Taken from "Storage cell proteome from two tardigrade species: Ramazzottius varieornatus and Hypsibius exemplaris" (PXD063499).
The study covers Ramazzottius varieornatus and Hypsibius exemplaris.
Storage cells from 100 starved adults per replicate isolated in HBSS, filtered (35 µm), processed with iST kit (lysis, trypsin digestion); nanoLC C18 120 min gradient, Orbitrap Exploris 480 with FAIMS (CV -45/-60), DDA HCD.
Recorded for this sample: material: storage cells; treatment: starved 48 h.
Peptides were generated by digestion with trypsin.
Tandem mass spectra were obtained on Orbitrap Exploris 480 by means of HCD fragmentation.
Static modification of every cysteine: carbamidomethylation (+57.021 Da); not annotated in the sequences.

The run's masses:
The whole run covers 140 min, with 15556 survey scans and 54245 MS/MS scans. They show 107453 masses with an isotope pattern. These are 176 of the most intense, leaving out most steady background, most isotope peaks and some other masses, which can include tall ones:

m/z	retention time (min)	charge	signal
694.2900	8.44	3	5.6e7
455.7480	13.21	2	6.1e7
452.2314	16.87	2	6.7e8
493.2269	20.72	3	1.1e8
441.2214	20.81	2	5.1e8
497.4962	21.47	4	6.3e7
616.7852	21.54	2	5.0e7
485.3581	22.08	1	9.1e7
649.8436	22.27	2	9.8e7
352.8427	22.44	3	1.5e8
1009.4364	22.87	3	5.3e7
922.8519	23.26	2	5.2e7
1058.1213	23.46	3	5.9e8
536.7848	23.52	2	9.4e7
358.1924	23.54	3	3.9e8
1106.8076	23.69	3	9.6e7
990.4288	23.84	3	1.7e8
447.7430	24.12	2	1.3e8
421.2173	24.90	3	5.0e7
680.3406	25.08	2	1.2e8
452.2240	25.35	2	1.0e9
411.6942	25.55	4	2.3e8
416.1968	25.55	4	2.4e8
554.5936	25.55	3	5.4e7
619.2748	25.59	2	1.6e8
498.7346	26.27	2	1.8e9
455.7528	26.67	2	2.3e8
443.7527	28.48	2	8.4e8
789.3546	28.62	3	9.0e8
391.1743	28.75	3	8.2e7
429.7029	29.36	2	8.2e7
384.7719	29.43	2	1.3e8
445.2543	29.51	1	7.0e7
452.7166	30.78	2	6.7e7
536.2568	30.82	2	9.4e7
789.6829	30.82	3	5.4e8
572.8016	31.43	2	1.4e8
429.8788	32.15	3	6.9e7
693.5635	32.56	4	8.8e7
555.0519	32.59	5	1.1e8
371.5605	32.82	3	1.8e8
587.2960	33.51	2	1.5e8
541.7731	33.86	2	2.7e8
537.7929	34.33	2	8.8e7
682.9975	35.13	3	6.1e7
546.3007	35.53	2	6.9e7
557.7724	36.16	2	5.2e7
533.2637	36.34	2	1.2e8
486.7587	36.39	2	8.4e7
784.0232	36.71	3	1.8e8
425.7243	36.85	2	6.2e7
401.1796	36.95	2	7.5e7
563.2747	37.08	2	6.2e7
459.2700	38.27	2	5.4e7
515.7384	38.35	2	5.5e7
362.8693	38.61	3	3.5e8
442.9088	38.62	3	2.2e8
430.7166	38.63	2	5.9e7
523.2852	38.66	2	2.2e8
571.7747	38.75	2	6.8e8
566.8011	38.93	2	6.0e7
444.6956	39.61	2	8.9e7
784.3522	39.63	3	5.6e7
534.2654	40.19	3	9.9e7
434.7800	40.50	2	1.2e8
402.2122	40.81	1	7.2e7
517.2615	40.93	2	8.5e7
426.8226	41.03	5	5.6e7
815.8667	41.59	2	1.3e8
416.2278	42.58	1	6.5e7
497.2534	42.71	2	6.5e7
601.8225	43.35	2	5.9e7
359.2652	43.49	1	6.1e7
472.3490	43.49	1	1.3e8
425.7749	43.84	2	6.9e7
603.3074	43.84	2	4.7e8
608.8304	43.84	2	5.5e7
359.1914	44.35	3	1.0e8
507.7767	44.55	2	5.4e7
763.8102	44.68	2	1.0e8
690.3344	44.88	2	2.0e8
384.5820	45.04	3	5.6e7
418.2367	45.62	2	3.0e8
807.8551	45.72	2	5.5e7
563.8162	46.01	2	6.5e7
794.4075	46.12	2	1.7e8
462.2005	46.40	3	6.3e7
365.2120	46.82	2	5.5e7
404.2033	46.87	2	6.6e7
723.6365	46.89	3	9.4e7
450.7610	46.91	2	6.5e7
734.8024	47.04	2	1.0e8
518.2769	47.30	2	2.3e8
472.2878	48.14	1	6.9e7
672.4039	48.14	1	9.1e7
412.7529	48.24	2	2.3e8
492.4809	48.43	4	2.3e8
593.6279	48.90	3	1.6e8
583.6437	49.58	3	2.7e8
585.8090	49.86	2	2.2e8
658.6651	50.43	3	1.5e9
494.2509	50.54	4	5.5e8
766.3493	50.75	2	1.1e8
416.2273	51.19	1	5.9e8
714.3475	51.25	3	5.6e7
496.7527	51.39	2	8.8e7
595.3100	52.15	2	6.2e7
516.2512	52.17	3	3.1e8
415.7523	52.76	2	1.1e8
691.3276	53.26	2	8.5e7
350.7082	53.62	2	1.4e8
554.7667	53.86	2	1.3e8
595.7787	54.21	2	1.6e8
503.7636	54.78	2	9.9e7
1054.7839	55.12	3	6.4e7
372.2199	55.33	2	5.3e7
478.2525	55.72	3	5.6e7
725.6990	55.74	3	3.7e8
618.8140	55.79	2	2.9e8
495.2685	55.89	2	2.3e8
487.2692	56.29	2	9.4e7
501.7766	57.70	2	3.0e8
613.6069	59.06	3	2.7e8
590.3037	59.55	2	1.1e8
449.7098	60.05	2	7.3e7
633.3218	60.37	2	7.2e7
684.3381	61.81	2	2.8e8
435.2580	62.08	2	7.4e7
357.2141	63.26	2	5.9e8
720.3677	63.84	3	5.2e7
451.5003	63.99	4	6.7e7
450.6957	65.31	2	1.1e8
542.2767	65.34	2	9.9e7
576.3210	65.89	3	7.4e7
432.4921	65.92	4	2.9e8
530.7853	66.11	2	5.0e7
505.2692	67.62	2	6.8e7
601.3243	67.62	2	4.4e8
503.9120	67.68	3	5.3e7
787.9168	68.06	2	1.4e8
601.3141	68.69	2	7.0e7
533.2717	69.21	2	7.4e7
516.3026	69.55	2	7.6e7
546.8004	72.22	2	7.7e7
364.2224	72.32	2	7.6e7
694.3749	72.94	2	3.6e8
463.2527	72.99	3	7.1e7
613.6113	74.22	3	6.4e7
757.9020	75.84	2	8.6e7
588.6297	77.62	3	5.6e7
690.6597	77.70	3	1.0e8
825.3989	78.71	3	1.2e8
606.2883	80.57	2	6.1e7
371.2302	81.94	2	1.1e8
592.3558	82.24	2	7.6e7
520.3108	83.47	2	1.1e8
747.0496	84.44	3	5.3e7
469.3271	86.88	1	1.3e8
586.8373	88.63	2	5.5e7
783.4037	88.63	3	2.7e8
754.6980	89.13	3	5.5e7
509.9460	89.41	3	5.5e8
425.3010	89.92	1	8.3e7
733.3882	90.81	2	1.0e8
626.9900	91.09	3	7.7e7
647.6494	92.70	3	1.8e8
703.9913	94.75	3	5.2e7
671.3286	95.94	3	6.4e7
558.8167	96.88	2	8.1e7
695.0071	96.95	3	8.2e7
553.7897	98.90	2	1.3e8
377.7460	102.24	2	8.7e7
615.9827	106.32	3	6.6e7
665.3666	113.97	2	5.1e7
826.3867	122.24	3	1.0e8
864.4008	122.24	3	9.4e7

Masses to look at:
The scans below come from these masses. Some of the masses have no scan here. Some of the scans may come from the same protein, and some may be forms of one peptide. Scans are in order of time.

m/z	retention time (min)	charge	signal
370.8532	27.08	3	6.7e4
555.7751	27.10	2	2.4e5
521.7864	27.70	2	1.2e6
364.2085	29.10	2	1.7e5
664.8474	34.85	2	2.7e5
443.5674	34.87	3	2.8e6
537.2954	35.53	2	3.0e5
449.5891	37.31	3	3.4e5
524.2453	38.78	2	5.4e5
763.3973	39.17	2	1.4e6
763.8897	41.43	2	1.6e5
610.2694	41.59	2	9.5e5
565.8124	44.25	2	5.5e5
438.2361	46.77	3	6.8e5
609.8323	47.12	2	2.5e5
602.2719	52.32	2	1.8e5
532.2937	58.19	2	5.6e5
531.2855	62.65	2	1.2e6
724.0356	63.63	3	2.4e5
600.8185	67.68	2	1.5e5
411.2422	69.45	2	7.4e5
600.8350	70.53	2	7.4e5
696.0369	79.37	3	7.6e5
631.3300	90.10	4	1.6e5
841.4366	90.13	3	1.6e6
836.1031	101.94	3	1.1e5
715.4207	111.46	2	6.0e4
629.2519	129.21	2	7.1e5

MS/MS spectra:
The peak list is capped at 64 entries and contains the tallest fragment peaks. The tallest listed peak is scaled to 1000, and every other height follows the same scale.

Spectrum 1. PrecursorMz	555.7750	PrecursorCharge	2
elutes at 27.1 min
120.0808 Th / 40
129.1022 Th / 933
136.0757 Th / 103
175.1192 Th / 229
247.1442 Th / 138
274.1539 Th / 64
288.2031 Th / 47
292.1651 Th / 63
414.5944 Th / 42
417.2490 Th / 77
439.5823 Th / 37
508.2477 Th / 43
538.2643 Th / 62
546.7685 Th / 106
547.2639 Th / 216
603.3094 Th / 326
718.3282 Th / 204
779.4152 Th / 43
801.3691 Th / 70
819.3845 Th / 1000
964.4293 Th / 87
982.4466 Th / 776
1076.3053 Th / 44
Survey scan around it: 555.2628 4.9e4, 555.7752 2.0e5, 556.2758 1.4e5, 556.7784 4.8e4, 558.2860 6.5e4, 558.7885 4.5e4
Putative IDs:
1. KYTDGELER (firm)
Source protein: glutamate dehydrogenase [NAD(P)(+)] (RvY_13295-1, A0A1D1VP89)
Explained peaks: 136.0757 is imm Y, 175.1192 is y1, 274.1539 is b2-H2O, 292.1651 is b2, 417.2490 is y3, 546.7685 is precursor-H2O^2+, 547.2639 is precursor-NH3^2+, 603.3094 is y5, 801.3691 is y7-H2O, 819.3845 is y7, 964.4293 is y8-H2O, 982.4466 is y8

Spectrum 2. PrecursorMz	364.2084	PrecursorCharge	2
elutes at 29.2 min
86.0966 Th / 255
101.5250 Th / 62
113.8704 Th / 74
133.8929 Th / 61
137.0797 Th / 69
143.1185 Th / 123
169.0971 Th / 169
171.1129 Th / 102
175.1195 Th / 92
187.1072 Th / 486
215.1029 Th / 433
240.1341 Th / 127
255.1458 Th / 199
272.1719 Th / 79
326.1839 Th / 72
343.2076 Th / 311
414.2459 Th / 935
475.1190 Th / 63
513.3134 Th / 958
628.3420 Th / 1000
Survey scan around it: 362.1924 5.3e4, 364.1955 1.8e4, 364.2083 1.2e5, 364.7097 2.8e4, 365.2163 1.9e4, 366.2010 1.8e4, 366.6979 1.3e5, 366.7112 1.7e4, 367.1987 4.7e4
Putative IDs:
1. VDVAAPR (firm)
Source protein: RRM domain-containing protein (RvY_12315, A0A1D1VJ28)
Explained peaks: 143.1185 is internal VA-CO, 169.0971 is internal AP, 171.1129 is internal VA, 175.1195 is y1, 187.1072 is a2, 215.1029 is b2, 240.1341 is internal AAP, 255.1458 is y2-NH3, 272.1719 is y2, 326.1839 is y3-NH3, 343.2076 is y3, 414.2459 is y4, 513.3134 is y5, 628.3420 is y6

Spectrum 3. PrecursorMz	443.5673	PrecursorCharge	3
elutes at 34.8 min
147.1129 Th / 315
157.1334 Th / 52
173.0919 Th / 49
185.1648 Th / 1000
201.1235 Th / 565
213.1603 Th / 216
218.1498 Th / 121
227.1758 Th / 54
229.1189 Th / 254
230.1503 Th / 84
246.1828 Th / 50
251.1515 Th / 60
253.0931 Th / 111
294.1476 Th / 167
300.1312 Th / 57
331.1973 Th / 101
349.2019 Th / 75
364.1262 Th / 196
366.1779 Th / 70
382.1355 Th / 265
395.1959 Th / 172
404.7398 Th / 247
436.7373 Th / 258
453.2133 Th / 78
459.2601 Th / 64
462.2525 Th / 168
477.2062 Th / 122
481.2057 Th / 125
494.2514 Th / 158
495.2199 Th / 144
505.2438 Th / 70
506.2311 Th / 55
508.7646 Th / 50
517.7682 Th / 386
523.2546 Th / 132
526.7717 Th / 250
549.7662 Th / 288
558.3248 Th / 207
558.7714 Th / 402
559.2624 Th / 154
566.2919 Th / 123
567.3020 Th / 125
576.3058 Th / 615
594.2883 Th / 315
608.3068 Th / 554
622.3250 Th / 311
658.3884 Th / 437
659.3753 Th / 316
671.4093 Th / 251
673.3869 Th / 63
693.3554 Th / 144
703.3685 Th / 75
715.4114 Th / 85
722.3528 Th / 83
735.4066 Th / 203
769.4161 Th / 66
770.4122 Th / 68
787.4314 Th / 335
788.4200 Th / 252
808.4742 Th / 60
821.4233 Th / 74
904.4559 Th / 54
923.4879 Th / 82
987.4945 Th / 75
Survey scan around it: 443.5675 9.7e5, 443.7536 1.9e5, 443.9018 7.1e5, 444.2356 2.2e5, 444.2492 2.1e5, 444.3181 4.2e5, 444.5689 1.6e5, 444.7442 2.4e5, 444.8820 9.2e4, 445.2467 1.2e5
Putative IDs:
1. IVEDHLVQTM[+15.9949]K (firm)
Source protein: glutamate dehydrogenase [NAD(P)(+)] (RvY_13295-1, A0A1D1VP89)
Explained peaks: 147.1129 is y1, 185.1648 is a2, 201.1235 is internal VE-CO, 213.1603 is b2, 229.1189 is internal VE, 230.1503 is y2-CH4SO, 251.1515 is internal HL, 253.0931 is internal DH, 294.1476 is y2, 331.1973 is y3-CH4SO, 364.1262 is internal EDH-H2O, 366.1779 is internal DHL, 382.1355 is internal EDH, 395.1959 is y3, 404.7398 is y7-CH4SO^2+, 436.7373 is y7^2+, 459.2601 is y4-CH4SO, 462.2525 is y8-CH4SO^2+, 481.2057 is internal VEDH, 494.2514 is y8^2+, 495.2199 is internal EDHL, 505.2438 is y4-H2O, 506.2311 is y4-NH3, 523.2546 is y4, 526.7717 is y9-CH4SO^2+, 549.7662 is y9-H2O^2+, 558.3248 is y5-CH4SO, 558.7714 is y9^2+, 566.2919 is a5, 576.3058 is y10-CH4SO^2+, 594.2883 is b5, 608.3068 is y10^2+, 622.3250 is y5, 671.4093 is y6-CH4SO, 735.4066 is y6, 987.4945 is y8

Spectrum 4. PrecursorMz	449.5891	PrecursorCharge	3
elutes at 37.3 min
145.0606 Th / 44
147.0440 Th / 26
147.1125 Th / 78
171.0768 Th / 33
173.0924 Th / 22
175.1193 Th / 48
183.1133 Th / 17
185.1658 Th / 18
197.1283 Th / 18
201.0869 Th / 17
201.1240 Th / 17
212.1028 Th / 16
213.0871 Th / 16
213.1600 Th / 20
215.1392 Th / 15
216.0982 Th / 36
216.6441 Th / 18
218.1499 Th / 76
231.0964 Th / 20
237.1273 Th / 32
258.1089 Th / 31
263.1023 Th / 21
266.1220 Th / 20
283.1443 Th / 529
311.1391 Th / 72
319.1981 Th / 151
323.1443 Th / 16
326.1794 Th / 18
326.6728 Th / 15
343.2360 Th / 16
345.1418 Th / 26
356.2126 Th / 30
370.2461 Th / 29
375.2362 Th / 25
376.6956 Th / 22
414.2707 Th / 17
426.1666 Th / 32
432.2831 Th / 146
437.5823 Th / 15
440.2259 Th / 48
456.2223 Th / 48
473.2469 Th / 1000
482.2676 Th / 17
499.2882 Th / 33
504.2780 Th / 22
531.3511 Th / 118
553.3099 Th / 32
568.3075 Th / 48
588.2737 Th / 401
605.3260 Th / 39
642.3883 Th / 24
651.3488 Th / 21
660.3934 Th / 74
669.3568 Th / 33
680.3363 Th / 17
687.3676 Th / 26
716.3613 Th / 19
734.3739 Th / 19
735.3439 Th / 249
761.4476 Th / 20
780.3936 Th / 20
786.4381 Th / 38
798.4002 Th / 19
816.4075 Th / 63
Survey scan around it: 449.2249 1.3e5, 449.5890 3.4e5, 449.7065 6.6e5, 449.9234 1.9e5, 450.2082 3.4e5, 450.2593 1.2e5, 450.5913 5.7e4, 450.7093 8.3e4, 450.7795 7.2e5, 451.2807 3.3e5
Putative IDs:
1. KLQESTEVLTAK (firm)
Source protein: RRM domain-containing protein (RvY_12315, A0A1D1VJ28)
Explained peaks: 147.1125 is y1, 201.1240 is y2-NH3, 216.6441 is y4^2+, 218.1499 is y2, 319.1981 is y3, 345.1418 is internal QES, 370.2461 is b3, 414.2707 is y4-H2O, 432.2831 is y4, 482.2676 is b4-NH3, 499.2882 is b4, 531.3511 is y5, 568.3075 is b5-H2O, 642.3883 is y6-H2O, 660.3934 is y6, 669.3568 is b6-H2O, 687.3676 is b6, 761.4476 is y7, 798.4002 is b7-H2O, 816.4075 is b7

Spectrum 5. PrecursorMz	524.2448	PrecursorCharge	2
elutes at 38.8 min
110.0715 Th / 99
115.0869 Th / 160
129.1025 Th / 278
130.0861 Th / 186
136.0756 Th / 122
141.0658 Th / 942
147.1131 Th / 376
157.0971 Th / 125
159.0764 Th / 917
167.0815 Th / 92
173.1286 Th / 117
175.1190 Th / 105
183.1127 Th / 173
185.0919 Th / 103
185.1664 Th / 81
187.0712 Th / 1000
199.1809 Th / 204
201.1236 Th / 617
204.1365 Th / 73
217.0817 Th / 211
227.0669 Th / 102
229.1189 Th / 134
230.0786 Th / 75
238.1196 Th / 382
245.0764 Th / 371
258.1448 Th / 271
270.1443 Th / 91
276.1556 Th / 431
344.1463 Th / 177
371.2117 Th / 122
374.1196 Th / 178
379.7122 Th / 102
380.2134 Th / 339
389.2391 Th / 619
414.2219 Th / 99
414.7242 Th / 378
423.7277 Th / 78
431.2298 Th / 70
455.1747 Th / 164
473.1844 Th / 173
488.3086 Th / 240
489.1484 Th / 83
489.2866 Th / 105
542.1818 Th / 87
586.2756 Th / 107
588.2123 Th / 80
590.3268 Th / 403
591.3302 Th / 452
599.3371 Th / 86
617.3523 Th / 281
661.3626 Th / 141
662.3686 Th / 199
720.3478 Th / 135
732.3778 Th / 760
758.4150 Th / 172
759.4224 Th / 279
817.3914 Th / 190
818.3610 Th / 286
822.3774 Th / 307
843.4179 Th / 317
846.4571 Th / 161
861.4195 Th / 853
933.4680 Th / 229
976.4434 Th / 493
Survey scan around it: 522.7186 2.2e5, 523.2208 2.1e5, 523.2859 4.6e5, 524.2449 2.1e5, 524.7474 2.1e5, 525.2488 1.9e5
Putative IDs:
1. ADEDEVLEK (firm)
Source protein: RRM domain-containing protein (RvY_12315, A0A1D1VJ28)
Explained peaks: 129.1025 is y1-H2O, 130.0861 is y1-NH3, 147.1131 is y1, 159.0764 is a2, 187.0712 is b2, 201.1236 is internal EV-CO, 217.0817 is internal DE-CO, 227.0669 is internal DE-H2O, 229.1189 is internal EV, 245.0764 is internal DE, 258.1448 is y2-H2O, 276.1556 is y2, 344.1463 is internal DEV, 374.1196 is internal EDE, 389.2391 is y3, 473.1844 is internal EDEV, 488.3086 is y4, 489.1484 is internal DEDE, 599.3371 is y5-H2O, 617.3523 is y5, 732.3778 is y6, 843.4179 is y7-H2O, 861.4195 is y7, 976.4434 is y8

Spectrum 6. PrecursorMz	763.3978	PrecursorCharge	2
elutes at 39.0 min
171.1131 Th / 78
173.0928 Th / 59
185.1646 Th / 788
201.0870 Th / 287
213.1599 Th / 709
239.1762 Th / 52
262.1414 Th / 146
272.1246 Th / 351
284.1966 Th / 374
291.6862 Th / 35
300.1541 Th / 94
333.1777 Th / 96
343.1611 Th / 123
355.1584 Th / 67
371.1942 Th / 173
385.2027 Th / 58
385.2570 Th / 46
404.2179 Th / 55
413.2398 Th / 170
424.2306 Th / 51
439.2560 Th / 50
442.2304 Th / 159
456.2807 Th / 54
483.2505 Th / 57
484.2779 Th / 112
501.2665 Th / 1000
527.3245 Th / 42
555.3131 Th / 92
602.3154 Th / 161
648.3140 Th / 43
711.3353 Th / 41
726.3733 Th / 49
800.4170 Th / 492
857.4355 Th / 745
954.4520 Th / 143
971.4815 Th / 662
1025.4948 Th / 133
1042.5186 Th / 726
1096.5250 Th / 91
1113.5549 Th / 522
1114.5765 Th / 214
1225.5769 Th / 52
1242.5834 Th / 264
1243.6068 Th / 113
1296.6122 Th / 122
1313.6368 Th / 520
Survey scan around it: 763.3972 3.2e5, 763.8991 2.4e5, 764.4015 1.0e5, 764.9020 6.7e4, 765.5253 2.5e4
Putative IDs:
1. IVAEAANGPTTPAADK (firm)
Source protein: glutamate dehydrogenase [NAD(P)(+)] (RvY_13295-1, A0A1D1VP89)
Explained peaks: 171.1131 is internal VA, 173.0928 is internal AE-CO, 185.1646 is a2, 201.0870 is internal AE, 213.1599 is b2, 262.1414 is y2, 272.1246 is internal AEA, 284.1966 is b3, 300.1541 is internal VAE, 333.1777 is y3, 343.1611 is internal AEAA, 371.1942 is internal VAEA, 404.2179 is y4, 413.2398 is b4, 456.2807 is a5, 484.2779 is b5, 501.2665 is y5, 555.3131 is b6, 602.3154 is y6, 648.3140 is y14-H2O^2+, 726.3733 is b8, 800.4170 is y8, 857.4355 is y9, 954.4520 is y10-NH3, 971.4815 is y10, 1025.4948 is y11-NH3, 1042.5186 is y11, 1096.5250 is y12-NH3, 1113.5549 is y12, 1225.5769 is y13-NH3, 1296.6122 is y14-NH3, 1313.6368 is y14

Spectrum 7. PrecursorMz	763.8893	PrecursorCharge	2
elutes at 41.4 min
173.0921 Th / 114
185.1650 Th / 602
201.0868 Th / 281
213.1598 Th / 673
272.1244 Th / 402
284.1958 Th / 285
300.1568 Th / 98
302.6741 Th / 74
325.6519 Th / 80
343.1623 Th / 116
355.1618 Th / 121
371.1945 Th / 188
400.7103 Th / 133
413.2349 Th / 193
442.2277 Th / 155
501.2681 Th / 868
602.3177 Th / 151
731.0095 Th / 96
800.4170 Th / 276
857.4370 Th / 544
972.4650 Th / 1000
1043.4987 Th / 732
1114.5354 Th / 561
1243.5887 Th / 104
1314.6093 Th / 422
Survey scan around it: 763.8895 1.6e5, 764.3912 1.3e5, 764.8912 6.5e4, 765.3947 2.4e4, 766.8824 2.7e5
Relative to scan 6, this peptide measures about 0.98 Da heavier. Shared peaks include that scan's b2, b3, b4, y5, y6, y8 and y9. Moved by the same mass: scan 6's y10 to 972.4650, y11 to 1043.4987, y12 to 1114.5354, y14 to 1314.6093.
Putative IDs:
1. IVAEAAN[+0.9840]GPTTPAADK (firm)
Source protein: glutamate dehydrogenase [NAD(P)(+)] (RvY_13295-1, A0A1D1VP89)
Explained peaks: 173.0921 is internal AE-CO, 185.1650 is a2, 201.0868 is internal AE, 213.1598 is b2, 272.1244 is internal AEA, 284.1958 is b3, 300.1568 is internal VAE, 343.1623 is internal AEAA, 355.1618 is internal PAAD, 371.1945 is internal VAEA, 400.7103 is y8^2+, 413.2349 is b4, 501.2681 is y5, 602.3177 is y6, 800.4170 is y8, 857.4370 is y9, 972.4650 is y10, 1043.4987 is y11, 1114.5354 is y12, 1243.5887 is y13, 1314.6093 is y14

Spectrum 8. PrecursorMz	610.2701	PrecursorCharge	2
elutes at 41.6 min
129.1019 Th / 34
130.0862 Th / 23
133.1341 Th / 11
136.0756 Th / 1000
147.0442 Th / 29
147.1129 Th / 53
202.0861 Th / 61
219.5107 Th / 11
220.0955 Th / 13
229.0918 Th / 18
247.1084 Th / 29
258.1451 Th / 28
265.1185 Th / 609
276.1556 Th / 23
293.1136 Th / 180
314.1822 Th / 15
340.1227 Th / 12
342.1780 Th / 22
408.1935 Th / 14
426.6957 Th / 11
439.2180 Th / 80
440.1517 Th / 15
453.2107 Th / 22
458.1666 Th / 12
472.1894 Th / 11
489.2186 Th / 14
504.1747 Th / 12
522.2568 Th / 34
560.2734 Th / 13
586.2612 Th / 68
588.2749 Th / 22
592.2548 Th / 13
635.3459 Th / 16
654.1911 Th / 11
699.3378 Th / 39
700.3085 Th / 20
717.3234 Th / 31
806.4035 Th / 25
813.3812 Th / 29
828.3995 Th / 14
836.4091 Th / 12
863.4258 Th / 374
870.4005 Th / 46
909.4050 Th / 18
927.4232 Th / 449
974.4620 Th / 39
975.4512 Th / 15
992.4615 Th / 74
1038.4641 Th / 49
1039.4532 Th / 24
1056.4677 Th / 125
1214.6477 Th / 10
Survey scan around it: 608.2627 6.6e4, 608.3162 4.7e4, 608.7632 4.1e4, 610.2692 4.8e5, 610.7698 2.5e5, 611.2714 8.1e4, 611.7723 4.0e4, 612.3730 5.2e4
Putative IDs:
1. YEGGNLM[+15.9949]YEK (firm)
Source protein: glutamate dehydrogenase [NAD(P)(+)] (RvY_13295-1, A0A1D1VP89)
Explained peaks: 129.1019 is y1-H2O, 130.0862 is y1-NH3, 136.0756 is imm Y, 147.1129 is y1, 229.0918 is internal GGN, 258.1451 is y2-H2O, 265.1185 is a2, 276.1556 is y2, 293.1136 is b2, 342.1780 is internal GGNL, 426.6957 is y7-H2O^2+, 439.2180 is y3, 440.1517 is internal M[+15.9949]YE, 504.1747 is b5-NH3, 522.2568 is y4-CH4SO, 699.3378 is y5, 717.3234 is b7-CH4SO, 806.4035 is y7-CH4SO, 813.3812 is y6, 863.4258 is y8-CH4SO, 870.4005 is y7, 927.4232 is y8, 1038.4641 is y9-H2O, 1056.4677 is y9

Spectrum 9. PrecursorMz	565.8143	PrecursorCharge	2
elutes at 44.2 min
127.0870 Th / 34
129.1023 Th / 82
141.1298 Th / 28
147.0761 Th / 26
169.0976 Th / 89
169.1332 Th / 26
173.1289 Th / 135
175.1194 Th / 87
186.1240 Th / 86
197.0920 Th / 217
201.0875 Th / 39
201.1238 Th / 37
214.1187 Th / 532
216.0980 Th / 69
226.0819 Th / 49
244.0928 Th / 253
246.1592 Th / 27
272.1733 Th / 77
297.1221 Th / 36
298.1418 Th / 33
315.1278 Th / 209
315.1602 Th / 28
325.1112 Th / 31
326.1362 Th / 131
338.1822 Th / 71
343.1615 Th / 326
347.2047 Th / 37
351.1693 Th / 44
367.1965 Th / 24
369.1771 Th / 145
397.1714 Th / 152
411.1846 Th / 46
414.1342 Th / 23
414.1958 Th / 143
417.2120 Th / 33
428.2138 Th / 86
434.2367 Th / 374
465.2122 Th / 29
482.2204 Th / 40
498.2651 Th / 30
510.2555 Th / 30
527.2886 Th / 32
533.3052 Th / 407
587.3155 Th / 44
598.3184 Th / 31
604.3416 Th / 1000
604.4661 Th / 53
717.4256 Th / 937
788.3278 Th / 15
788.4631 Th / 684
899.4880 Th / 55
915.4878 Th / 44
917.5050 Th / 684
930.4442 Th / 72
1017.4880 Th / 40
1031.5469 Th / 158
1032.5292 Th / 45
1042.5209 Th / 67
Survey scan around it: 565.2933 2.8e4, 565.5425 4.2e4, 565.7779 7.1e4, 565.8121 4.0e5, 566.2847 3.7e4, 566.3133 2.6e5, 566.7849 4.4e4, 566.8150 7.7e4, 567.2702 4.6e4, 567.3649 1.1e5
Putative IDs:
1. VNEALAVSTAR (firm)
Source protein: UBC core domain-containing protein (RvY_11080-1, A0A1D1VHD7)
Explained peaks: 175.1194 is y1, 186.1240 is a2, 197.0920 is b2-NH3, 201.0875 is internal EA, 214.1187 is b2, 216.0980 is internal NE-CO, 226.0819 is internal NE-H2O, 244.0928 is internal NE, 246.1592 is y2, 297.1221 is internal NEA-H2O, 315.1278 is internal NEA, 326.1362 is b3-NH3, 343.1615 is b3, 347.2047 is y3, 397.1714 is b4-NH3, 414.1958 is b4, 417.2120 is y4-NH3, 428.2138 is internal NEAL, 434.2367 is y4, 510.2555 is b5-NH3, 533.3052 is y5, 587.3155 is y6-NH3, 598.3184 is b6, 604.3416 is y6, 717.4256 is y7, 788.4631 is y8, 899.4880 is y9-H2O, 917.5050 is y9, 1031.5469 is y10

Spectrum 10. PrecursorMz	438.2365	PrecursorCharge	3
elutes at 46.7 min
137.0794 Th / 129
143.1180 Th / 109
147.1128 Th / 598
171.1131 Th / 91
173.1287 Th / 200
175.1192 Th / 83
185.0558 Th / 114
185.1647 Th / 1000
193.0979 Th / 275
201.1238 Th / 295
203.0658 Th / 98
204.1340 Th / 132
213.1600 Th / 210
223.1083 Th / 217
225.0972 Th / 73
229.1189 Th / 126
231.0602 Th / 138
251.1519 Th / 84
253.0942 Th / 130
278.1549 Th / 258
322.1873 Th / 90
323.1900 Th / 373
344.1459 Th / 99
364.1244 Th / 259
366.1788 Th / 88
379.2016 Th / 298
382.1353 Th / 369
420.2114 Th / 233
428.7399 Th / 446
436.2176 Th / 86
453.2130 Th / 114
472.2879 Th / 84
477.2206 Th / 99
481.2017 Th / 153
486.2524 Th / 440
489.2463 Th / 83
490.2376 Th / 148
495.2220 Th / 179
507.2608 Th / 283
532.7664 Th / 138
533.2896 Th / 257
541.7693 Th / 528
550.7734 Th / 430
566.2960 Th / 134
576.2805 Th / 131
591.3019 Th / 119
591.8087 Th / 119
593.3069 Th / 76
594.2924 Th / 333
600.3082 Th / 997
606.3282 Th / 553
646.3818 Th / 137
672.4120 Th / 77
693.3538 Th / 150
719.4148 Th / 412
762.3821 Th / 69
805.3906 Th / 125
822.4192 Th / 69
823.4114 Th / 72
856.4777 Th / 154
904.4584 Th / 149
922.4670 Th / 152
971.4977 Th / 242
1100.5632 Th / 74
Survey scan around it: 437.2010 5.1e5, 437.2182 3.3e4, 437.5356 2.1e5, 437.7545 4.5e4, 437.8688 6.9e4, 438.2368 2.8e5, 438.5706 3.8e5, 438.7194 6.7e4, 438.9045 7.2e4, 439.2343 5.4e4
Relative to scan 3, the neutral mass is about 15.99 Da lighter. Shared peaks include scan 3's b2, b5 and y1. Moved by the same mass: that scan's y2 to 278.1549, y3 to 379.2016, y4 to 507.2608, y5 to 606.3282, y6 to 719.4148.
Putative IDs:
1. IVEDHLVQTMK (firm)
Source protein: glutamate dehydrogenase [NAD(P)(+)] (RvY_13295-1, A0A1D1VP89)
Explained peaks: 147.1128 is y1, 185.1647 is a2, 201.1238 is internal VE-CO, 213.1600 is b2, 225.0972 is internal DH-CO, 229.1189 is internal VE, 251.1519 is internal HL, 253.0942 is internal DH, 278.1549 is y2, 344.1459 is internal VED, 364.1244 is internal EDH-H2O, 366.1788 is internal DHL, 379.2016 is y3, 382.1353 is internal EDH, 428.7399 is y7^2+, 481.2017 is internal VEDH, 486.2524 is y8^2+, 489.2463 is y4-H2O, 490.2376 is y4-NH3, 495.2220 is internal EDHL, 507.2608 is y4, 541.7693 is y9-H2O^2+, 550.7734 is y9^2+, 566.2960 is a5, 576.2805 is b5-H2O, 591.3019 is y10-H2O^2+, 591.8087 is y10-H2O^2+ 13C, 594.2924 is b5, 600.3082 is y10^2+, 606.3282 is y5, 719.4148 is y6, 856.4777 is y7, 971.4977 is y8

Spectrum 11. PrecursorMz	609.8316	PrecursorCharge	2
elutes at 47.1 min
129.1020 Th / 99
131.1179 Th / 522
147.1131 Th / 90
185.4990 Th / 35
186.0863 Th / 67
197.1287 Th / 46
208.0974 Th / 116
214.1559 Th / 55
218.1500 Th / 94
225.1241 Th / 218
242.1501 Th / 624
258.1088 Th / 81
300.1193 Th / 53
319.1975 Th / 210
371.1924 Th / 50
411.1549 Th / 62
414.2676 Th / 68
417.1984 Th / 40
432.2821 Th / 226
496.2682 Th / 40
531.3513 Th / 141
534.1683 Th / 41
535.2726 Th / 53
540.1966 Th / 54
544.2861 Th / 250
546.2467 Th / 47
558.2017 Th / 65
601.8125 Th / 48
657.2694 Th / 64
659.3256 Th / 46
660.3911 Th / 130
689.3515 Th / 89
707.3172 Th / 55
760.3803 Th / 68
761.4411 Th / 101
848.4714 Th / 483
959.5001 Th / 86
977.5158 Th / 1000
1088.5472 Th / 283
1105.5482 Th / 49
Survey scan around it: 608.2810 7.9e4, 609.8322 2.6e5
Relative to scan 4, the neutral mass is about 128.10 Da lighter. The peaks in common include scan 4's y1, y2, y3, y4, y5, y6 and y7. Moved by the same mass: that scan's b3 to 242.1501 (b2 here), b4 to 371.1924 (b3 here).
Putative IDs:
1. LQESTEVLTAK (firm)
Source protein: RRM domain-containing protein (RvY_12315, A0A1D1VJ28)
Explained peaks: 129.1020 is y1-H2O, 147.1131 is y1, 214.1559 is a2, 218.1500 is y2, 225.1241 is b2-NH3, 242.1501 is b2, 258.1088 is internal QE, 319.1975 is y3, 371.1924 is b3, 414.2676 is y4-H2O, 417.1984 is internal STEV, 432.2821 is y4, 531.3513 is y5, 544.2861 is y10-H2O^2+, 660.3911 is y6, 761.4411 is y7, 848.4714 is y8, 959.5001 is y9-H2O, 977.5158 is y9, 1088.5472 is y10-NH3

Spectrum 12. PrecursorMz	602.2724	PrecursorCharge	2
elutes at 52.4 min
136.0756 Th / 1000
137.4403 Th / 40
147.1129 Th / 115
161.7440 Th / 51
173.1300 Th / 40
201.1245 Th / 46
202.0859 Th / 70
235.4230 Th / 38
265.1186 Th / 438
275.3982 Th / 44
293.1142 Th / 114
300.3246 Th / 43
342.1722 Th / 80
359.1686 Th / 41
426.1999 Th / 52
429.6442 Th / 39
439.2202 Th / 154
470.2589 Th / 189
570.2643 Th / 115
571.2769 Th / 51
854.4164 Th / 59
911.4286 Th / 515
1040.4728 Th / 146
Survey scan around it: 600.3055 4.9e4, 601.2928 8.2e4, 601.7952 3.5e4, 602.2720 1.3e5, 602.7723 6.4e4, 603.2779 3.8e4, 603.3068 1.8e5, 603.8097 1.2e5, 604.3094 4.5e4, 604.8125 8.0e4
Relative to scan 8, this peptide measures about 16.00 Da lighter. Shared peaks include scan 8's b2, y1 and y3. Moved by the same mass: that scan's y7 to 854.4164, y8 to 911.4286, y9 to 1040.4728.
Putative IDs:
1. YEGGNLMYEK (firm)
Source protein: glutamate dehydrogenase [NAD(P)(+)] (RvY_13295-1, A0A1D1VP89)
Explained peaks: 136.0756 is imm Y, 147.1129 is y1, 265.1186 is a2, 293.1142 is b2, 342.1722 is y5^2+, 439.2202 is y3, 570.2643 is y4, 854.4164 is y7, 911.4286 is y8, 1040.4728 is y9

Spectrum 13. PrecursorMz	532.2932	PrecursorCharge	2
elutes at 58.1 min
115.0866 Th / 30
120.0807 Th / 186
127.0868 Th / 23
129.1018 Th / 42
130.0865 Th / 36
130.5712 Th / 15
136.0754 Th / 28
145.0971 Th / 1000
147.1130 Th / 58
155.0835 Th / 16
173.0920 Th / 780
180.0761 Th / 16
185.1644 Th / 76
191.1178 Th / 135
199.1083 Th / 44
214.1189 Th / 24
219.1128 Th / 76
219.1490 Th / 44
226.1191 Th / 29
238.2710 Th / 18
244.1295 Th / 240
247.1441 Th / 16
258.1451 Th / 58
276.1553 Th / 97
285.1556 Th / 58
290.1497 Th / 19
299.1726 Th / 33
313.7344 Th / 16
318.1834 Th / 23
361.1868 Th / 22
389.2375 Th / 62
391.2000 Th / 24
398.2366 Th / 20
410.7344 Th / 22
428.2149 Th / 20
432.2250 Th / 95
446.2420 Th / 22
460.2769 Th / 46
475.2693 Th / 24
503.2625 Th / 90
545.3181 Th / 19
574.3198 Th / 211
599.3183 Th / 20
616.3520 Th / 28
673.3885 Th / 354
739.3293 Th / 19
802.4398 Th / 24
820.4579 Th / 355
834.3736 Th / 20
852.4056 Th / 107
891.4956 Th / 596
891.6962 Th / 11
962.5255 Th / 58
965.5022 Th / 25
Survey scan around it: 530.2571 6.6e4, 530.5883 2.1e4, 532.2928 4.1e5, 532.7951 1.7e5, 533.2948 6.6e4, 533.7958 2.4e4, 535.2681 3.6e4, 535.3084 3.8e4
Putative IDs:
1. TAAFVNAIEK (firm)
Source protein: glutamate dehydrogenase [NAD(P)(+)] (RvY_13295-1, A0A1D1VP89)
Explained peaks: 120.0807 is imm F, 129.1018 is y1-H2O, 130.0865 is y1-NH3, 145.0971 is a2, 147.1130 is y1, 155.0835 is b2-H2O, 173.0920 is b2, 191.1178 is internal AF-CO, 214.1189 is internal VN, 219.1128 is internal AF, 219.1490 is internal FV-CO, 226.1191 is b3-H2O, 244.1295 is b3, 247.1441 is internal FV, 258.1451 is y2-H2O, 276.1553 is y2, 285.1556 is internal VNA, 290.1497 is internal AAF, 299.1726 is internal NAI, 318.1834 is internal AFV, 361.1868 is internal FVN, 389.2375 is y3, 391.2000 is b4, 410.7344 is y7^2+, 428.2149 is internal NAIE, 432.2250 is internal AFVN, 460.2769 is y4, 574.3198 is y5, 673.3885 is y6, 802.4398 is y7-H2O, 820.4579 is y7, 891.4956 is y8, 962.5255 is y9

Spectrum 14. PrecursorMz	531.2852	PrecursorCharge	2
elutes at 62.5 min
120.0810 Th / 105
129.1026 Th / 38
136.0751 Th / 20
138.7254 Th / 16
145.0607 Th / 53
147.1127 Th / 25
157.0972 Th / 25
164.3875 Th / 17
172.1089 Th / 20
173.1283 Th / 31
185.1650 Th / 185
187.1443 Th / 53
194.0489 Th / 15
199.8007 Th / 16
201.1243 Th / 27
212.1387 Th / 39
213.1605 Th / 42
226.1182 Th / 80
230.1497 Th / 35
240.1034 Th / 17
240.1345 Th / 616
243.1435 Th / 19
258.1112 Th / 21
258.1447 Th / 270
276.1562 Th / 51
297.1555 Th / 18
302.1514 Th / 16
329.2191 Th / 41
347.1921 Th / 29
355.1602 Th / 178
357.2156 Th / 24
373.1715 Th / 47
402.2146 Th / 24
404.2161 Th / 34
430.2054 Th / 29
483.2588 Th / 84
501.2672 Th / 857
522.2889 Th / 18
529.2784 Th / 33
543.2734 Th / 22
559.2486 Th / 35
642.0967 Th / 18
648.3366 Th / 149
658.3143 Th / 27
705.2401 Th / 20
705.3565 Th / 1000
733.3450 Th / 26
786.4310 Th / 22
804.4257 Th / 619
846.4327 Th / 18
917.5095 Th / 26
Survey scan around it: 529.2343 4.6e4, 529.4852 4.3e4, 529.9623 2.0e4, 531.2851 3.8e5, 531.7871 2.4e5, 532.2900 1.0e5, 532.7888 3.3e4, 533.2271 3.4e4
Putative IDs:
1. GSIVGFPGAEK (firm)
Source protein: glutamate dehydrogenase [NAD(P)(+)] (RvY_13295-1, A0A1D1VP89)
Explained peaks: 120.0810 is imm F, 129.1026 is y1-H2O, 145.0607 is b2, 147.1127 is y1, 157.0972 is internal VG, 173.1283 is internal SI-CO, 185.1650 is internal IV-CO, 201.1243 is internal SI, 213.1605 is internal IV, 226.1182 is internal PGA, 230.1497 is a3, 240.1345 is b3-H2O, 258.1447 is b3, 276.1562 is y2, 302.1514 is internal GFP, 329.2191 is a4, 347.1921 is y3, 355.1602 is internal PGAE, 357.2156 is b4, 404.2161 is y4, 483.2588 is y5-H2O, 501.2672 is y5, 648.3366 is y6, 705.3565 is y7, 804.4257 is y8, 917.5095 is y9

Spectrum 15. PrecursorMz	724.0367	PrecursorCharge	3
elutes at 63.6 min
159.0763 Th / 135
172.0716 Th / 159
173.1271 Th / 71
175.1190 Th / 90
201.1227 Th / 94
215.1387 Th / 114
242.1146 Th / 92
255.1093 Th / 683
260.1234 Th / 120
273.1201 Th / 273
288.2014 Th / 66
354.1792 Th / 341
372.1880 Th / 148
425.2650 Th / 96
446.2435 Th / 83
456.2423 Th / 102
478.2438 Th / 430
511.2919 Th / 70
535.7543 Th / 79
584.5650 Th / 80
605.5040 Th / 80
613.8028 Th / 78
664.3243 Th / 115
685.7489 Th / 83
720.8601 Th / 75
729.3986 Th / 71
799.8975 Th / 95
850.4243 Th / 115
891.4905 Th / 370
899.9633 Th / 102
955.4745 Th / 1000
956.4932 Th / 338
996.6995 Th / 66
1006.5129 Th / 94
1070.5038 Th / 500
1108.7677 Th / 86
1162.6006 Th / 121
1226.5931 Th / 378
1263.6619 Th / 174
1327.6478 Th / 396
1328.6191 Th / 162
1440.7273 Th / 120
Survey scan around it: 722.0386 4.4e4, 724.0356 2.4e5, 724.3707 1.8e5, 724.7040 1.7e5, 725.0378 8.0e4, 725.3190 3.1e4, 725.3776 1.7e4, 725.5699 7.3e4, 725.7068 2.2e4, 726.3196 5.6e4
Putative IDs:
1. NGTVVTGTITGVDPAM[+15.9949]NTHLR (firm)
Source protein: Small nuclear ribonucleoprotein Sm D1 (RvY_15234-1, A0A1D1VVT9)
Explained peaks: 159.0763 is internal GT, 172.0716 is b2, 173.1271 is internal TV-CO, 175.1190 is y1, 201.1227 is internal TV, 215.1387 is internal TI, 242.1146 is internal TGT-H2O, 255.1093 is b3-H2O, 260.1234 is internal TGT, 273.1201 is b3, 288.2014 is y2, 354.1792 is b4-H2O, 372.1880 is b4, 425.2650 is y3, 446.2435 is y8-CH4SO^2+, 478.2438 is y8^2+, 535.7543 is y9^2+, 613.8028 is y11^2+, 664.3243 is y12^2+, 720.8601 is y13^2+, 799.8975 is y15^2+, 850.4243 is y16^2+, 899.9633 is y17^2+, 955.4745 is y8, 1006.5129 is y9-CH4SO, 1070.5038 is y9, 1162.6006 is y11-CH4SO, 1226.5931 is y11, 1327.6478 is y12, 1440.7273 is y13

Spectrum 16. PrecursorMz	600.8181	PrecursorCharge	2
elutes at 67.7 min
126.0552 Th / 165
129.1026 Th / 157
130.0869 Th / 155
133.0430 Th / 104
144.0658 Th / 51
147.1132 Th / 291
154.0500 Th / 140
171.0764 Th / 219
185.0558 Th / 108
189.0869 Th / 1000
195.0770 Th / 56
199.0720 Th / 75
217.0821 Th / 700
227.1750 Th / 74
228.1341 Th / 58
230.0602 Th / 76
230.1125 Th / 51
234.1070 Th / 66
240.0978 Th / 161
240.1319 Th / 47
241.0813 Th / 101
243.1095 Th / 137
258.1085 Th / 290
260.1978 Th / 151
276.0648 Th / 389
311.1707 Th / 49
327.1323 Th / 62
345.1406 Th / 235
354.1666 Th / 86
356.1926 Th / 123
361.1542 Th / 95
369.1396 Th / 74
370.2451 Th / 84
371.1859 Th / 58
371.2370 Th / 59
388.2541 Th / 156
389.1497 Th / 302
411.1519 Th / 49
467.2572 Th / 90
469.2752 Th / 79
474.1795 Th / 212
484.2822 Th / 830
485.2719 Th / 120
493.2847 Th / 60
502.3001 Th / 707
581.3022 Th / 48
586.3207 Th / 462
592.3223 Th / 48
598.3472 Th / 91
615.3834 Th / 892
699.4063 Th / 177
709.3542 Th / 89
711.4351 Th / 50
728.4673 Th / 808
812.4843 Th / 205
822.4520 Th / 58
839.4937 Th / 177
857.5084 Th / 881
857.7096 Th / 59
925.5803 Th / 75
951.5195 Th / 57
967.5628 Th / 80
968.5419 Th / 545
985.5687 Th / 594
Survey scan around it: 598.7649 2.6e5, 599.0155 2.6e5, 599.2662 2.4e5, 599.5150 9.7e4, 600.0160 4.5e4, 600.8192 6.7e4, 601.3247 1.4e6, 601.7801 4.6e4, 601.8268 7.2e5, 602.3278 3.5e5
Putative IDs:
1. CDILIPAAAEK (good)
Source protein: glutamate dehydrogenase [NAD(P)(+)] (RvY_13295-1, A0A1D1VP89)
Explained peaks: 129.1026 is y1-H2O, 130.0869 is y1-NH3, 133.0430 is a1, 147.1132 is y1, 276.0648 is b2, 361.1542 is a3, 389.1497 is b3, 586.3207 is y6, 699.4063 is y7, 812.4843 is y8, 925.5803 is y9
Further peaks fit a co-eluting peptide: SEQELLNQLK (2+, m/z 601.32): 217.0821 is b2, 260.1978 is y2, 345.1406 is b3, 388.2541 is y3, 502.3001 is y4, 615.3834 is y5, 728.4673 is y6, 857.5084 is y7, 985.5687 is y8

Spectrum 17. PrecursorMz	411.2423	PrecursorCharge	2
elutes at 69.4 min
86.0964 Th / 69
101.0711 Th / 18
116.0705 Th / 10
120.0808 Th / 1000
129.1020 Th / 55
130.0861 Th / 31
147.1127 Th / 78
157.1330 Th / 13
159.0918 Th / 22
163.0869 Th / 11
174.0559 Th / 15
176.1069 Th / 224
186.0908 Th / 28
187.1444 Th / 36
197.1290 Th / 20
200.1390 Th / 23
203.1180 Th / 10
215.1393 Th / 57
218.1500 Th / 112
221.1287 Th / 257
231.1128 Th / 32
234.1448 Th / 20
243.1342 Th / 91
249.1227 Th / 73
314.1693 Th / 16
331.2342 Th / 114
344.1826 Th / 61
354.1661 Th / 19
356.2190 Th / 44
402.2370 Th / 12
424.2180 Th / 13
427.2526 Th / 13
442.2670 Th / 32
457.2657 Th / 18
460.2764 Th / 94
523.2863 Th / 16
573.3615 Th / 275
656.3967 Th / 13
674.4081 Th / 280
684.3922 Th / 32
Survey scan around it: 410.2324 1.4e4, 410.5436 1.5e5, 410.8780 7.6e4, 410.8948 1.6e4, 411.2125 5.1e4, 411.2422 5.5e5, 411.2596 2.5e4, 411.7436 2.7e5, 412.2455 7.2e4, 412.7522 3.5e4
Putative IDs:
1. FTLELAK (good)
Source protein: glutamate dehydrogenase [NAD(P)(+)] (RvY_13295-1, A0A1D1VP89)
Explained peaks: 86.0964 is imm L/I, 120.0808 is imm F, 129.1020 is y1-H2O, 130.0861 is y1-NH3, 147.1127 is y1, 187.1444 is internal TL-CO, 197.1290 is internal TL-H2O, 200.1390 is y2-H2O, 215.1393 is internal TL, 218.1500 is y2, 221.1287 is a2, 231.1128 is b2-H2O, 243.1342 is internal LE, 249.1227 is b2, 314.1693 is internal ELA, 331.2342 is y3, 344.1826 is internal TLE, 356.2190 is internal LEL, 402.2370 is precursor-H2O^2+, 427.2526 is internal LELA, 442.2670 is y4-H2O, 457.2657 is internal TLEL, 460.2764 is y4, 573.3615 is y5, 656.3967 is y6-H2O, 674.4081 is y6

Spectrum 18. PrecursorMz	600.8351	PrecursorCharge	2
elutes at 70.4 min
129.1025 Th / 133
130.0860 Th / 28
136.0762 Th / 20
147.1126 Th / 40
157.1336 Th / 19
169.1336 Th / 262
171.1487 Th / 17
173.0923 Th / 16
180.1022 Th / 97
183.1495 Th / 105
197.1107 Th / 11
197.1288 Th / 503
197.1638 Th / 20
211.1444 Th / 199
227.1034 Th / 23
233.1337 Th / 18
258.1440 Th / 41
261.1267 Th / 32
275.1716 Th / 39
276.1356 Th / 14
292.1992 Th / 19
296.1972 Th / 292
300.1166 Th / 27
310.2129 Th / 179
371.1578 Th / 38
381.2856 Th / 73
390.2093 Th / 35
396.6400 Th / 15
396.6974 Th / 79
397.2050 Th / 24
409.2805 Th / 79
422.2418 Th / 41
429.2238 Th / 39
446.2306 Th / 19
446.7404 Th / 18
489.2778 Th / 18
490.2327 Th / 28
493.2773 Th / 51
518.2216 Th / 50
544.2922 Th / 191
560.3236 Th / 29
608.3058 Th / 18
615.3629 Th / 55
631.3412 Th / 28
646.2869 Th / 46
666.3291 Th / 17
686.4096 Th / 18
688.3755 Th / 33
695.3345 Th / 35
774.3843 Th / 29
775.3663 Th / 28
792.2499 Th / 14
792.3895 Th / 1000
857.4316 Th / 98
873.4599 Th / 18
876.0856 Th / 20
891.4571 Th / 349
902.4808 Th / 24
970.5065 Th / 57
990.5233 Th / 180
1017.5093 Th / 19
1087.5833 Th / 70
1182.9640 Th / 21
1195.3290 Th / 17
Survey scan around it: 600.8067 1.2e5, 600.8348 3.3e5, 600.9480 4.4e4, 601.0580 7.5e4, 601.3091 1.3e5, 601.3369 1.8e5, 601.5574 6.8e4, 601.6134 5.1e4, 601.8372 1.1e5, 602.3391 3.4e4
Putative IDs:
1. IPVVPSDAFQK (firm)
Source protein: glutamate dehydrogenase [NAD(P)(+)] (RvY_13295-1, A0A1D1VP89)
Explained peaks: 129.1025 is y1-H2O, 130.0860 is y1-NH3, 147.1126 is y1, 169.1336 is internal PV-CO, 183.1495 is a2, 197.1288 is internal PV, 211.1444 is b2, 258.1440 is y2-NH3, 275.1716 is y2, 276.1356 is internal FQ, 292.1992 is b3-H2O, 296.1972 is internal PVV, 300.1166 is internal PSD, 310.2129 is b3, 371.1578 is internal PSDA, 381.2856 is a4, 396.6974 is y7^2+, 409.2805 is b4, 422.2418 is y3, 446.2306 is y8^2+, 493.2773 is y4, 518.2216 is internal PSDAF, 544.2922 is y10^2+, 608.3058 is y5, 646.2869 is internal PSDAFQ, 695.3345 is y6, 774.3843 is y7-H2O, 775.3663 is y7-NH3, 792.3895 is y7, 891.4571 is y8, 990.5233 is y9, 1087.5833 is y10

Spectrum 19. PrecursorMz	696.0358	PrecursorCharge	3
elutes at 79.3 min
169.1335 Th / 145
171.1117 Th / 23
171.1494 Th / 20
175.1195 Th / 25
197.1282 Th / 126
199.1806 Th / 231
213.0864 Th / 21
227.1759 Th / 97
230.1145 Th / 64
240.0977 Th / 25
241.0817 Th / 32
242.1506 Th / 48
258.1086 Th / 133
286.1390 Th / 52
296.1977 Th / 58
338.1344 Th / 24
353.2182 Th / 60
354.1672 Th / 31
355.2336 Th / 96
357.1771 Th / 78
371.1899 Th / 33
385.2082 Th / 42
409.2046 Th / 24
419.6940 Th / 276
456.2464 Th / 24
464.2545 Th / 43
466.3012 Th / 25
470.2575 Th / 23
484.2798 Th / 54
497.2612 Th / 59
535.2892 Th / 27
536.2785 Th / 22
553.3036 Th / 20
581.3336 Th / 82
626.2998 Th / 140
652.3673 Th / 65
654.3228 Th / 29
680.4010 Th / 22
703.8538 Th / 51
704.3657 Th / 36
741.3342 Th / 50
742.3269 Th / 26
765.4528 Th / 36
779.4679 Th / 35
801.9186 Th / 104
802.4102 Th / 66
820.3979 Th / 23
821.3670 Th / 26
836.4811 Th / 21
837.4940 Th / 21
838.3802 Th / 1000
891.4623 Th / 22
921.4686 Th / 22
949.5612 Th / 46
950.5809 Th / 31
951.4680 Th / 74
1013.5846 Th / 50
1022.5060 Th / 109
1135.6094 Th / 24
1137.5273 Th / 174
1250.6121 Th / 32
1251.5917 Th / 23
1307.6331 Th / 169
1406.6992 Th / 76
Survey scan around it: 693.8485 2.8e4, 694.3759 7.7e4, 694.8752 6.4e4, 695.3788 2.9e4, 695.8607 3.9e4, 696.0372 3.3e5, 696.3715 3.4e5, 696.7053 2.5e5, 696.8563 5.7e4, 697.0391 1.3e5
Putative IDs:
1. LLQEPVVGIDAIPDEHNAR (firm)
Source protein: UBC core domain-containing protein (RvY_11080-1, A0A1D1VHD7)
Explained peaks: 169.1335 is internal PV-CO, 171.1117 is internal GI, 175.1195 is y1, 197.1282 is internal PV, 199.1806 is a2, 213.0864 is internal PD, 227.1759 is b2, 230.1145 is internal QE-CO, 240.0977 is internal QE-H2O, 242.1506 is internal LQ, 258.1086 is internal QE, 286.1390 is internal GID, 296.1977 is internal PVV, 353.2182 is internal PVVG, 355.2336 is b3, 357.1771 is internal GIDA, 385.2082 is internal VGID, 419.6940 is y7^2+, 466.3012 is internal PVVGI, 484.2798 is b4, 497.2612 is y4, 581.3336 is b5, 626.2998 is y5, 654.3228 is y12^2+, 680.4010 is b6, 703.8538 is y13^2+, 741.3342 is y6, 779.4679 is b7, 801.9186 is y15^2+, 821.3670 is y7-NH3, 836.4811 is b8, 838.3802 is y7, 921.4686 is y17-H2O^2+, 949.5612 is b9, 951.4680 is y8, 1022.5060 is y9, 1137.5273 is y10, 1250.6121 is y11, 1307.6331 is y12, 1406.6992 is y13

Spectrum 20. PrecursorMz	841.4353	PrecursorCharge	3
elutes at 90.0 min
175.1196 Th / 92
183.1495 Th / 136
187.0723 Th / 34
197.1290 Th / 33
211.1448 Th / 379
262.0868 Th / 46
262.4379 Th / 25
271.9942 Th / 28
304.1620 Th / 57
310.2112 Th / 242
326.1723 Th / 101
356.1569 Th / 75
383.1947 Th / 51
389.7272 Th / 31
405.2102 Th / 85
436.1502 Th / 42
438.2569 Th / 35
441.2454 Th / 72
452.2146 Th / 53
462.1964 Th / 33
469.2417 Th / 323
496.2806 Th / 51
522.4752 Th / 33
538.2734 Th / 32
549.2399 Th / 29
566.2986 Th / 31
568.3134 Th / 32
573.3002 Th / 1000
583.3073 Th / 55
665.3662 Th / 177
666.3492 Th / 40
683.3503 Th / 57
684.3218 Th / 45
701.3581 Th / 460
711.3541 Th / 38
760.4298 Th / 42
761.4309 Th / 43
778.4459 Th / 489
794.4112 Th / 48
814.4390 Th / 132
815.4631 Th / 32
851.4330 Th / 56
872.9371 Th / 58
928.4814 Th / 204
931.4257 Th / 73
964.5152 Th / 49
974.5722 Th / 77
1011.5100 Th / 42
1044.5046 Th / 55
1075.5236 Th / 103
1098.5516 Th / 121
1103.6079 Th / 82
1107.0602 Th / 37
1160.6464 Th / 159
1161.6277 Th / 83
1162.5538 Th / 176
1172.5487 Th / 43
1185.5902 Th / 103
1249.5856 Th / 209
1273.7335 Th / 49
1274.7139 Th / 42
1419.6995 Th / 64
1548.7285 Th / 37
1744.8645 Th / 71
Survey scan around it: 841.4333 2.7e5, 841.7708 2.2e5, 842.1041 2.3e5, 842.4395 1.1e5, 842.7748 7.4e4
Putative IDs:
1. PLVPGSNIPVEGLSSM[+15.9949]NIQPATER (firm)
Source protein: glutamate dehydrogenase [NAD(P)(+)] (RvY_13295-1, A0A1D1VP89)
Explained peaks: 175.1196 is y1, 183.1495 is a2, 187.0723 is internal EG, 197.1290 is internal VP, 211.1448 is b2, 262.0868 is internal M[+15.9949]N, 304.1620 is y2, 310.2112 is b3, 326.1723 is internal PVE, 356.1569 is internal PGSN, 383.1947 is internal PVEG, 405.2102 is y3, 436.1502 is internal SSM[+15.9949]N, 469.2417 is internal PGSNI, 496.2806 is internal PVEGL, 538.2734 is y9^2+, 566.2986 is internal PGSNIP, 573.3002 is y5, 583.3073 is internal PVEGLS, 665.3662 is b7, 683.3503 is y6-H2O, 684.3218 is y6-NH3, 701.3581 is y6, 760.4298 is b8-H2O, 761.4309 is b8-NH3, 778.4459 is b8, 814.4390 is y7, 872.9371 is y16^2+, 928.4814 is y8, 974.5722 is b10, 1075.5236 is y9, 1098.5516 is y21-NH3^2+, 1103.6079 is b11, 1107.0602 is y21^2+, 1160.6464 is b12, 1162.5538 is y10, 1185.5902 is y11-CH4SO, 1249.5856 is y11, 1273.7335 is b13, 1419.6995 is y13, 1548.7285 is y14, 1744.8645 is y16

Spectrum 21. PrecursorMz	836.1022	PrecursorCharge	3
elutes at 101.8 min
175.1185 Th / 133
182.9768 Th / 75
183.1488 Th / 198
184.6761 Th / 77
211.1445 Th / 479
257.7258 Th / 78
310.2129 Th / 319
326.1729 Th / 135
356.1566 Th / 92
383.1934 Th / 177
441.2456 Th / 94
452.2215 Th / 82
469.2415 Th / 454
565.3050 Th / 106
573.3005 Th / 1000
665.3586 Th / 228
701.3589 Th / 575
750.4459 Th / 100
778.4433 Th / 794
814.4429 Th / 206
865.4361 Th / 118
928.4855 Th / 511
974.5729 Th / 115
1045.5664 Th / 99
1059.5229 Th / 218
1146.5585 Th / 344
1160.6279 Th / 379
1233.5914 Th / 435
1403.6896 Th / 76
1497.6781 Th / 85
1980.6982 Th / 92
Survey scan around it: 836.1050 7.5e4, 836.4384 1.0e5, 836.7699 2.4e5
Against scan 20, this peptide measures about 16.00 Da lighter. The peaks in common include scan 20's b8, b10, b12, y1, y5, y6, y7 and y8. Moved by the same mass: that scan's y9 to 1059.5229, y10 to 1146.5585, y11 to 1233.5914, y13 to 1403.6896.
Putative IDs:
1. PLVPGSNIPVEGLSSMNIQPATER (firm)
Source protein: glutamate dehydrogenase [NAD(P)(+)] (RvY_13295-1, A0A1D1VP89)
Explained peaks: 175.1185 is y1, 183.1488 is a2, 211.1445 is b2, 310.2129 is b3, 326.1729 is internal PVE, 356.1566 is internal PGSN, 383.1934 is internal PVEG, 469.2415 is internal PGSNI, 573.3005 is y5, 665.3586 is b7, 701.3589 is y6, 778.4433 is b8, 814.4429 is y7, 928.4855 is y8, 974.5729 is b10, 1059.5229 is y9, 1146.5585 is y10, 1160.6279 is b12, 1233.5914 is y11, 1403.6896 is y13

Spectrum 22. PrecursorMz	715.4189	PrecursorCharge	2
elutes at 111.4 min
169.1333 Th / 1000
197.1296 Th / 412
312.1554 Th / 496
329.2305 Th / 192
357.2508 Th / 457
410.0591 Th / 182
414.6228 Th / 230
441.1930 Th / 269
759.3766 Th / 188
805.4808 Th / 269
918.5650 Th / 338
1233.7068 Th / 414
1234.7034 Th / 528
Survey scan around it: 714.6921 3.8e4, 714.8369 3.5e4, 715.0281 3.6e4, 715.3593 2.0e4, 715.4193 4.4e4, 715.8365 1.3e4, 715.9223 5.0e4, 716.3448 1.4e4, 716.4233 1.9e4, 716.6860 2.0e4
Putative IDs:
1. PVDTVLSLTFPLK (good)
Source protein: glutamate dehydrogenase [NAD(P)(+)] (RvY_13295-1, A0A1D1VP89)
Explained peaks: 169.1333 is a2, 197.1296 is b2, 312.1554 is b3, 357.2508 is y3, 805.4808 is y7, 918.5650 is y8, 1233.7068 is y11, 1234.7034 is y11 13C

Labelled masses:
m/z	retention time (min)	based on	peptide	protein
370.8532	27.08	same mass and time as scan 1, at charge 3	KYTDGELER	glutamate dehydrogenase [NAD(P)(+)] (A0A1D1VP89)
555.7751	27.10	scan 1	KYTDGELER	glutamate dehydrogenase [NAD(P)(+)] (A0A1D1VP89)
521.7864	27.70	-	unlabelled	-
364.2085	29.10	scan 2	VDVAAPR	RRM domain-containing protein (A0A1D1VJ28)
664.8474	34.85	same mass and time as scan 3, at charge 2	IVEDHLVQTM[+15.9949]K	glutamate dehydrogenase [NAD(P)(+)] (A0A1D1VP89)
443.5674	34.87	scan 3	IVEDHLVQTM[+15.9949]K	glutamate dehydrogenase [NAD(P)(+)] (A0A1D1VP89)
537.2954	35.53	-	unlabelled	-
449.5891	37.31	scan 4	KLQESTEVLTAK	RRM domain-containing protein (A0A1D1VJ28)
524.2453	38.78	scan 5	ADEDEVLEK	RRM domain-containing protein (A0A1D1VJ28)
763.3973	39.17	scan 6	IVAEAANGPTTPAADK	glutamate dehydrogenase [NAD(P)(+)] (A0A1D1VP89)
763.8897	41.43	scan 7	IVAEAAN[+0.9840]GPTTPAADK	glutamate dehydrogenase [NAD(P)(+)] (A0A1D1VP89)
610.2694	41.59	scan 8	YEGGNLM[+15.9949]YEK	glutamate dehydrogenase [NAD(P)(+)] (A0A1D1VP89)
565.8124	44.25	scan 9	VNEALAVSTAR	UBC core domain-containing protein (A0A1D1VHD7)
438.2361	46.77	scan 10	IVEDHLVQTMK	glutamate dehydrogenase [NAD(P)(+)] (A0A1D1VP89)
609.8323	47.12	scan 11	LQESTEVLTAK	RRM domain-containing protein (A0A1D1VJ28)
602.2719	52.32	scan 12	YEGGNLMYEK	glutamate dehydrogenase [NAD(P)(+)] (A0A1D1VP89)
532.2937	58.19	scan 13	TAAFVNAIEK	glutamate dehydrogenase [NAD(P)(+)] (A0A1D1VP89)
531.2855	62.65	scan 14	GSIVGFPGAEK	glutamate dehydrogenase [NAD(P)(+)] (A0A1D1VP89)
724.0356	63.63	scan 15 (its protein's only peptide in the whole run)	NGTVVTGTITGVDPAM[+15.9949]NTHLR	Small nuclear ribonucleoprotein Sm D1 (A0A1D1VVT9) (rests on one peptide)
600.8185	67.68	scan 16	CDILIPAAAEK	glutamate dehydrogenase [NAD(P)(+)] (A0A1D1VP89)
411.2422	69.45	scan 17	FTLELAK	glutamate dehydrogenase [NAD(P)(+)] (A0A1D1VP89)
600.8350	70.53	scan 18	IPVVPSDAFQK	glutamate dehydrogenase [NAD(P)(+)] (A0A1D1VP89)
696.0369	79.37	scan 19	LLQEPVVGIDAIPDEHNAR	UBC core domain-containing protein (A0A1D1VHD7)
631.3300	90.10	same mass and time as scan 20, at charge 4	PLVPGSNIPVEGLSSM[+15.9949]NIQPATER	glutamate dehydrogenase [NAD(P)(+)] (A0A1D1VP89)
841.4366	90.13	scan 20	PLVPGSNIPVEGLSSM[+15.9949]NIQPATER	glutamate dehydrogenase [NAD(P)(+)] (A0A1D1VP89)
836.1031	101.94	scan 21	PLVPGSNIPVEGLSSMNIQPATER	glutamate dehydrogenase [NAD(P)(+)] (A0A1D1VP89)
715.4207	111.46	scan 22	PVDTVLSLTFPLK	glutamate dehydrogenase [NAD(P)(+)] (A0A1D1VP89)
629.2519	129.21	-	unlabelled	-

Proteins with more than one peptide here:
- Scans 1, 3, 6, 7, 8, 10, 12, 13, 14, 16, 17, 18, 20, 21 and 22: 11 peptides of glutamate dehydrogenase [NAD(P)(+)] (RvY_13295-1, A0A1D1VP89). These scans cover residues 45-68, 95-105, 126-138, 207-215, 220-226, 371-402, 416-431, 501-511 and 552-561 of its 574 residues.
- Scans 2, 4, 5 and 11: 4 peptides of RRM domain-containing protein (RvY_12315, A0A1D1VJ28). These scans cover residues 106-112 and 339-359 of its 369 residues.
- Scans 9 and 19: 2 peptides of UBC core domain-containing protein (RvY_11080-1, A0A1D1VHD7). These scans cover residues 19-37 and 135-145 of its 154 residues.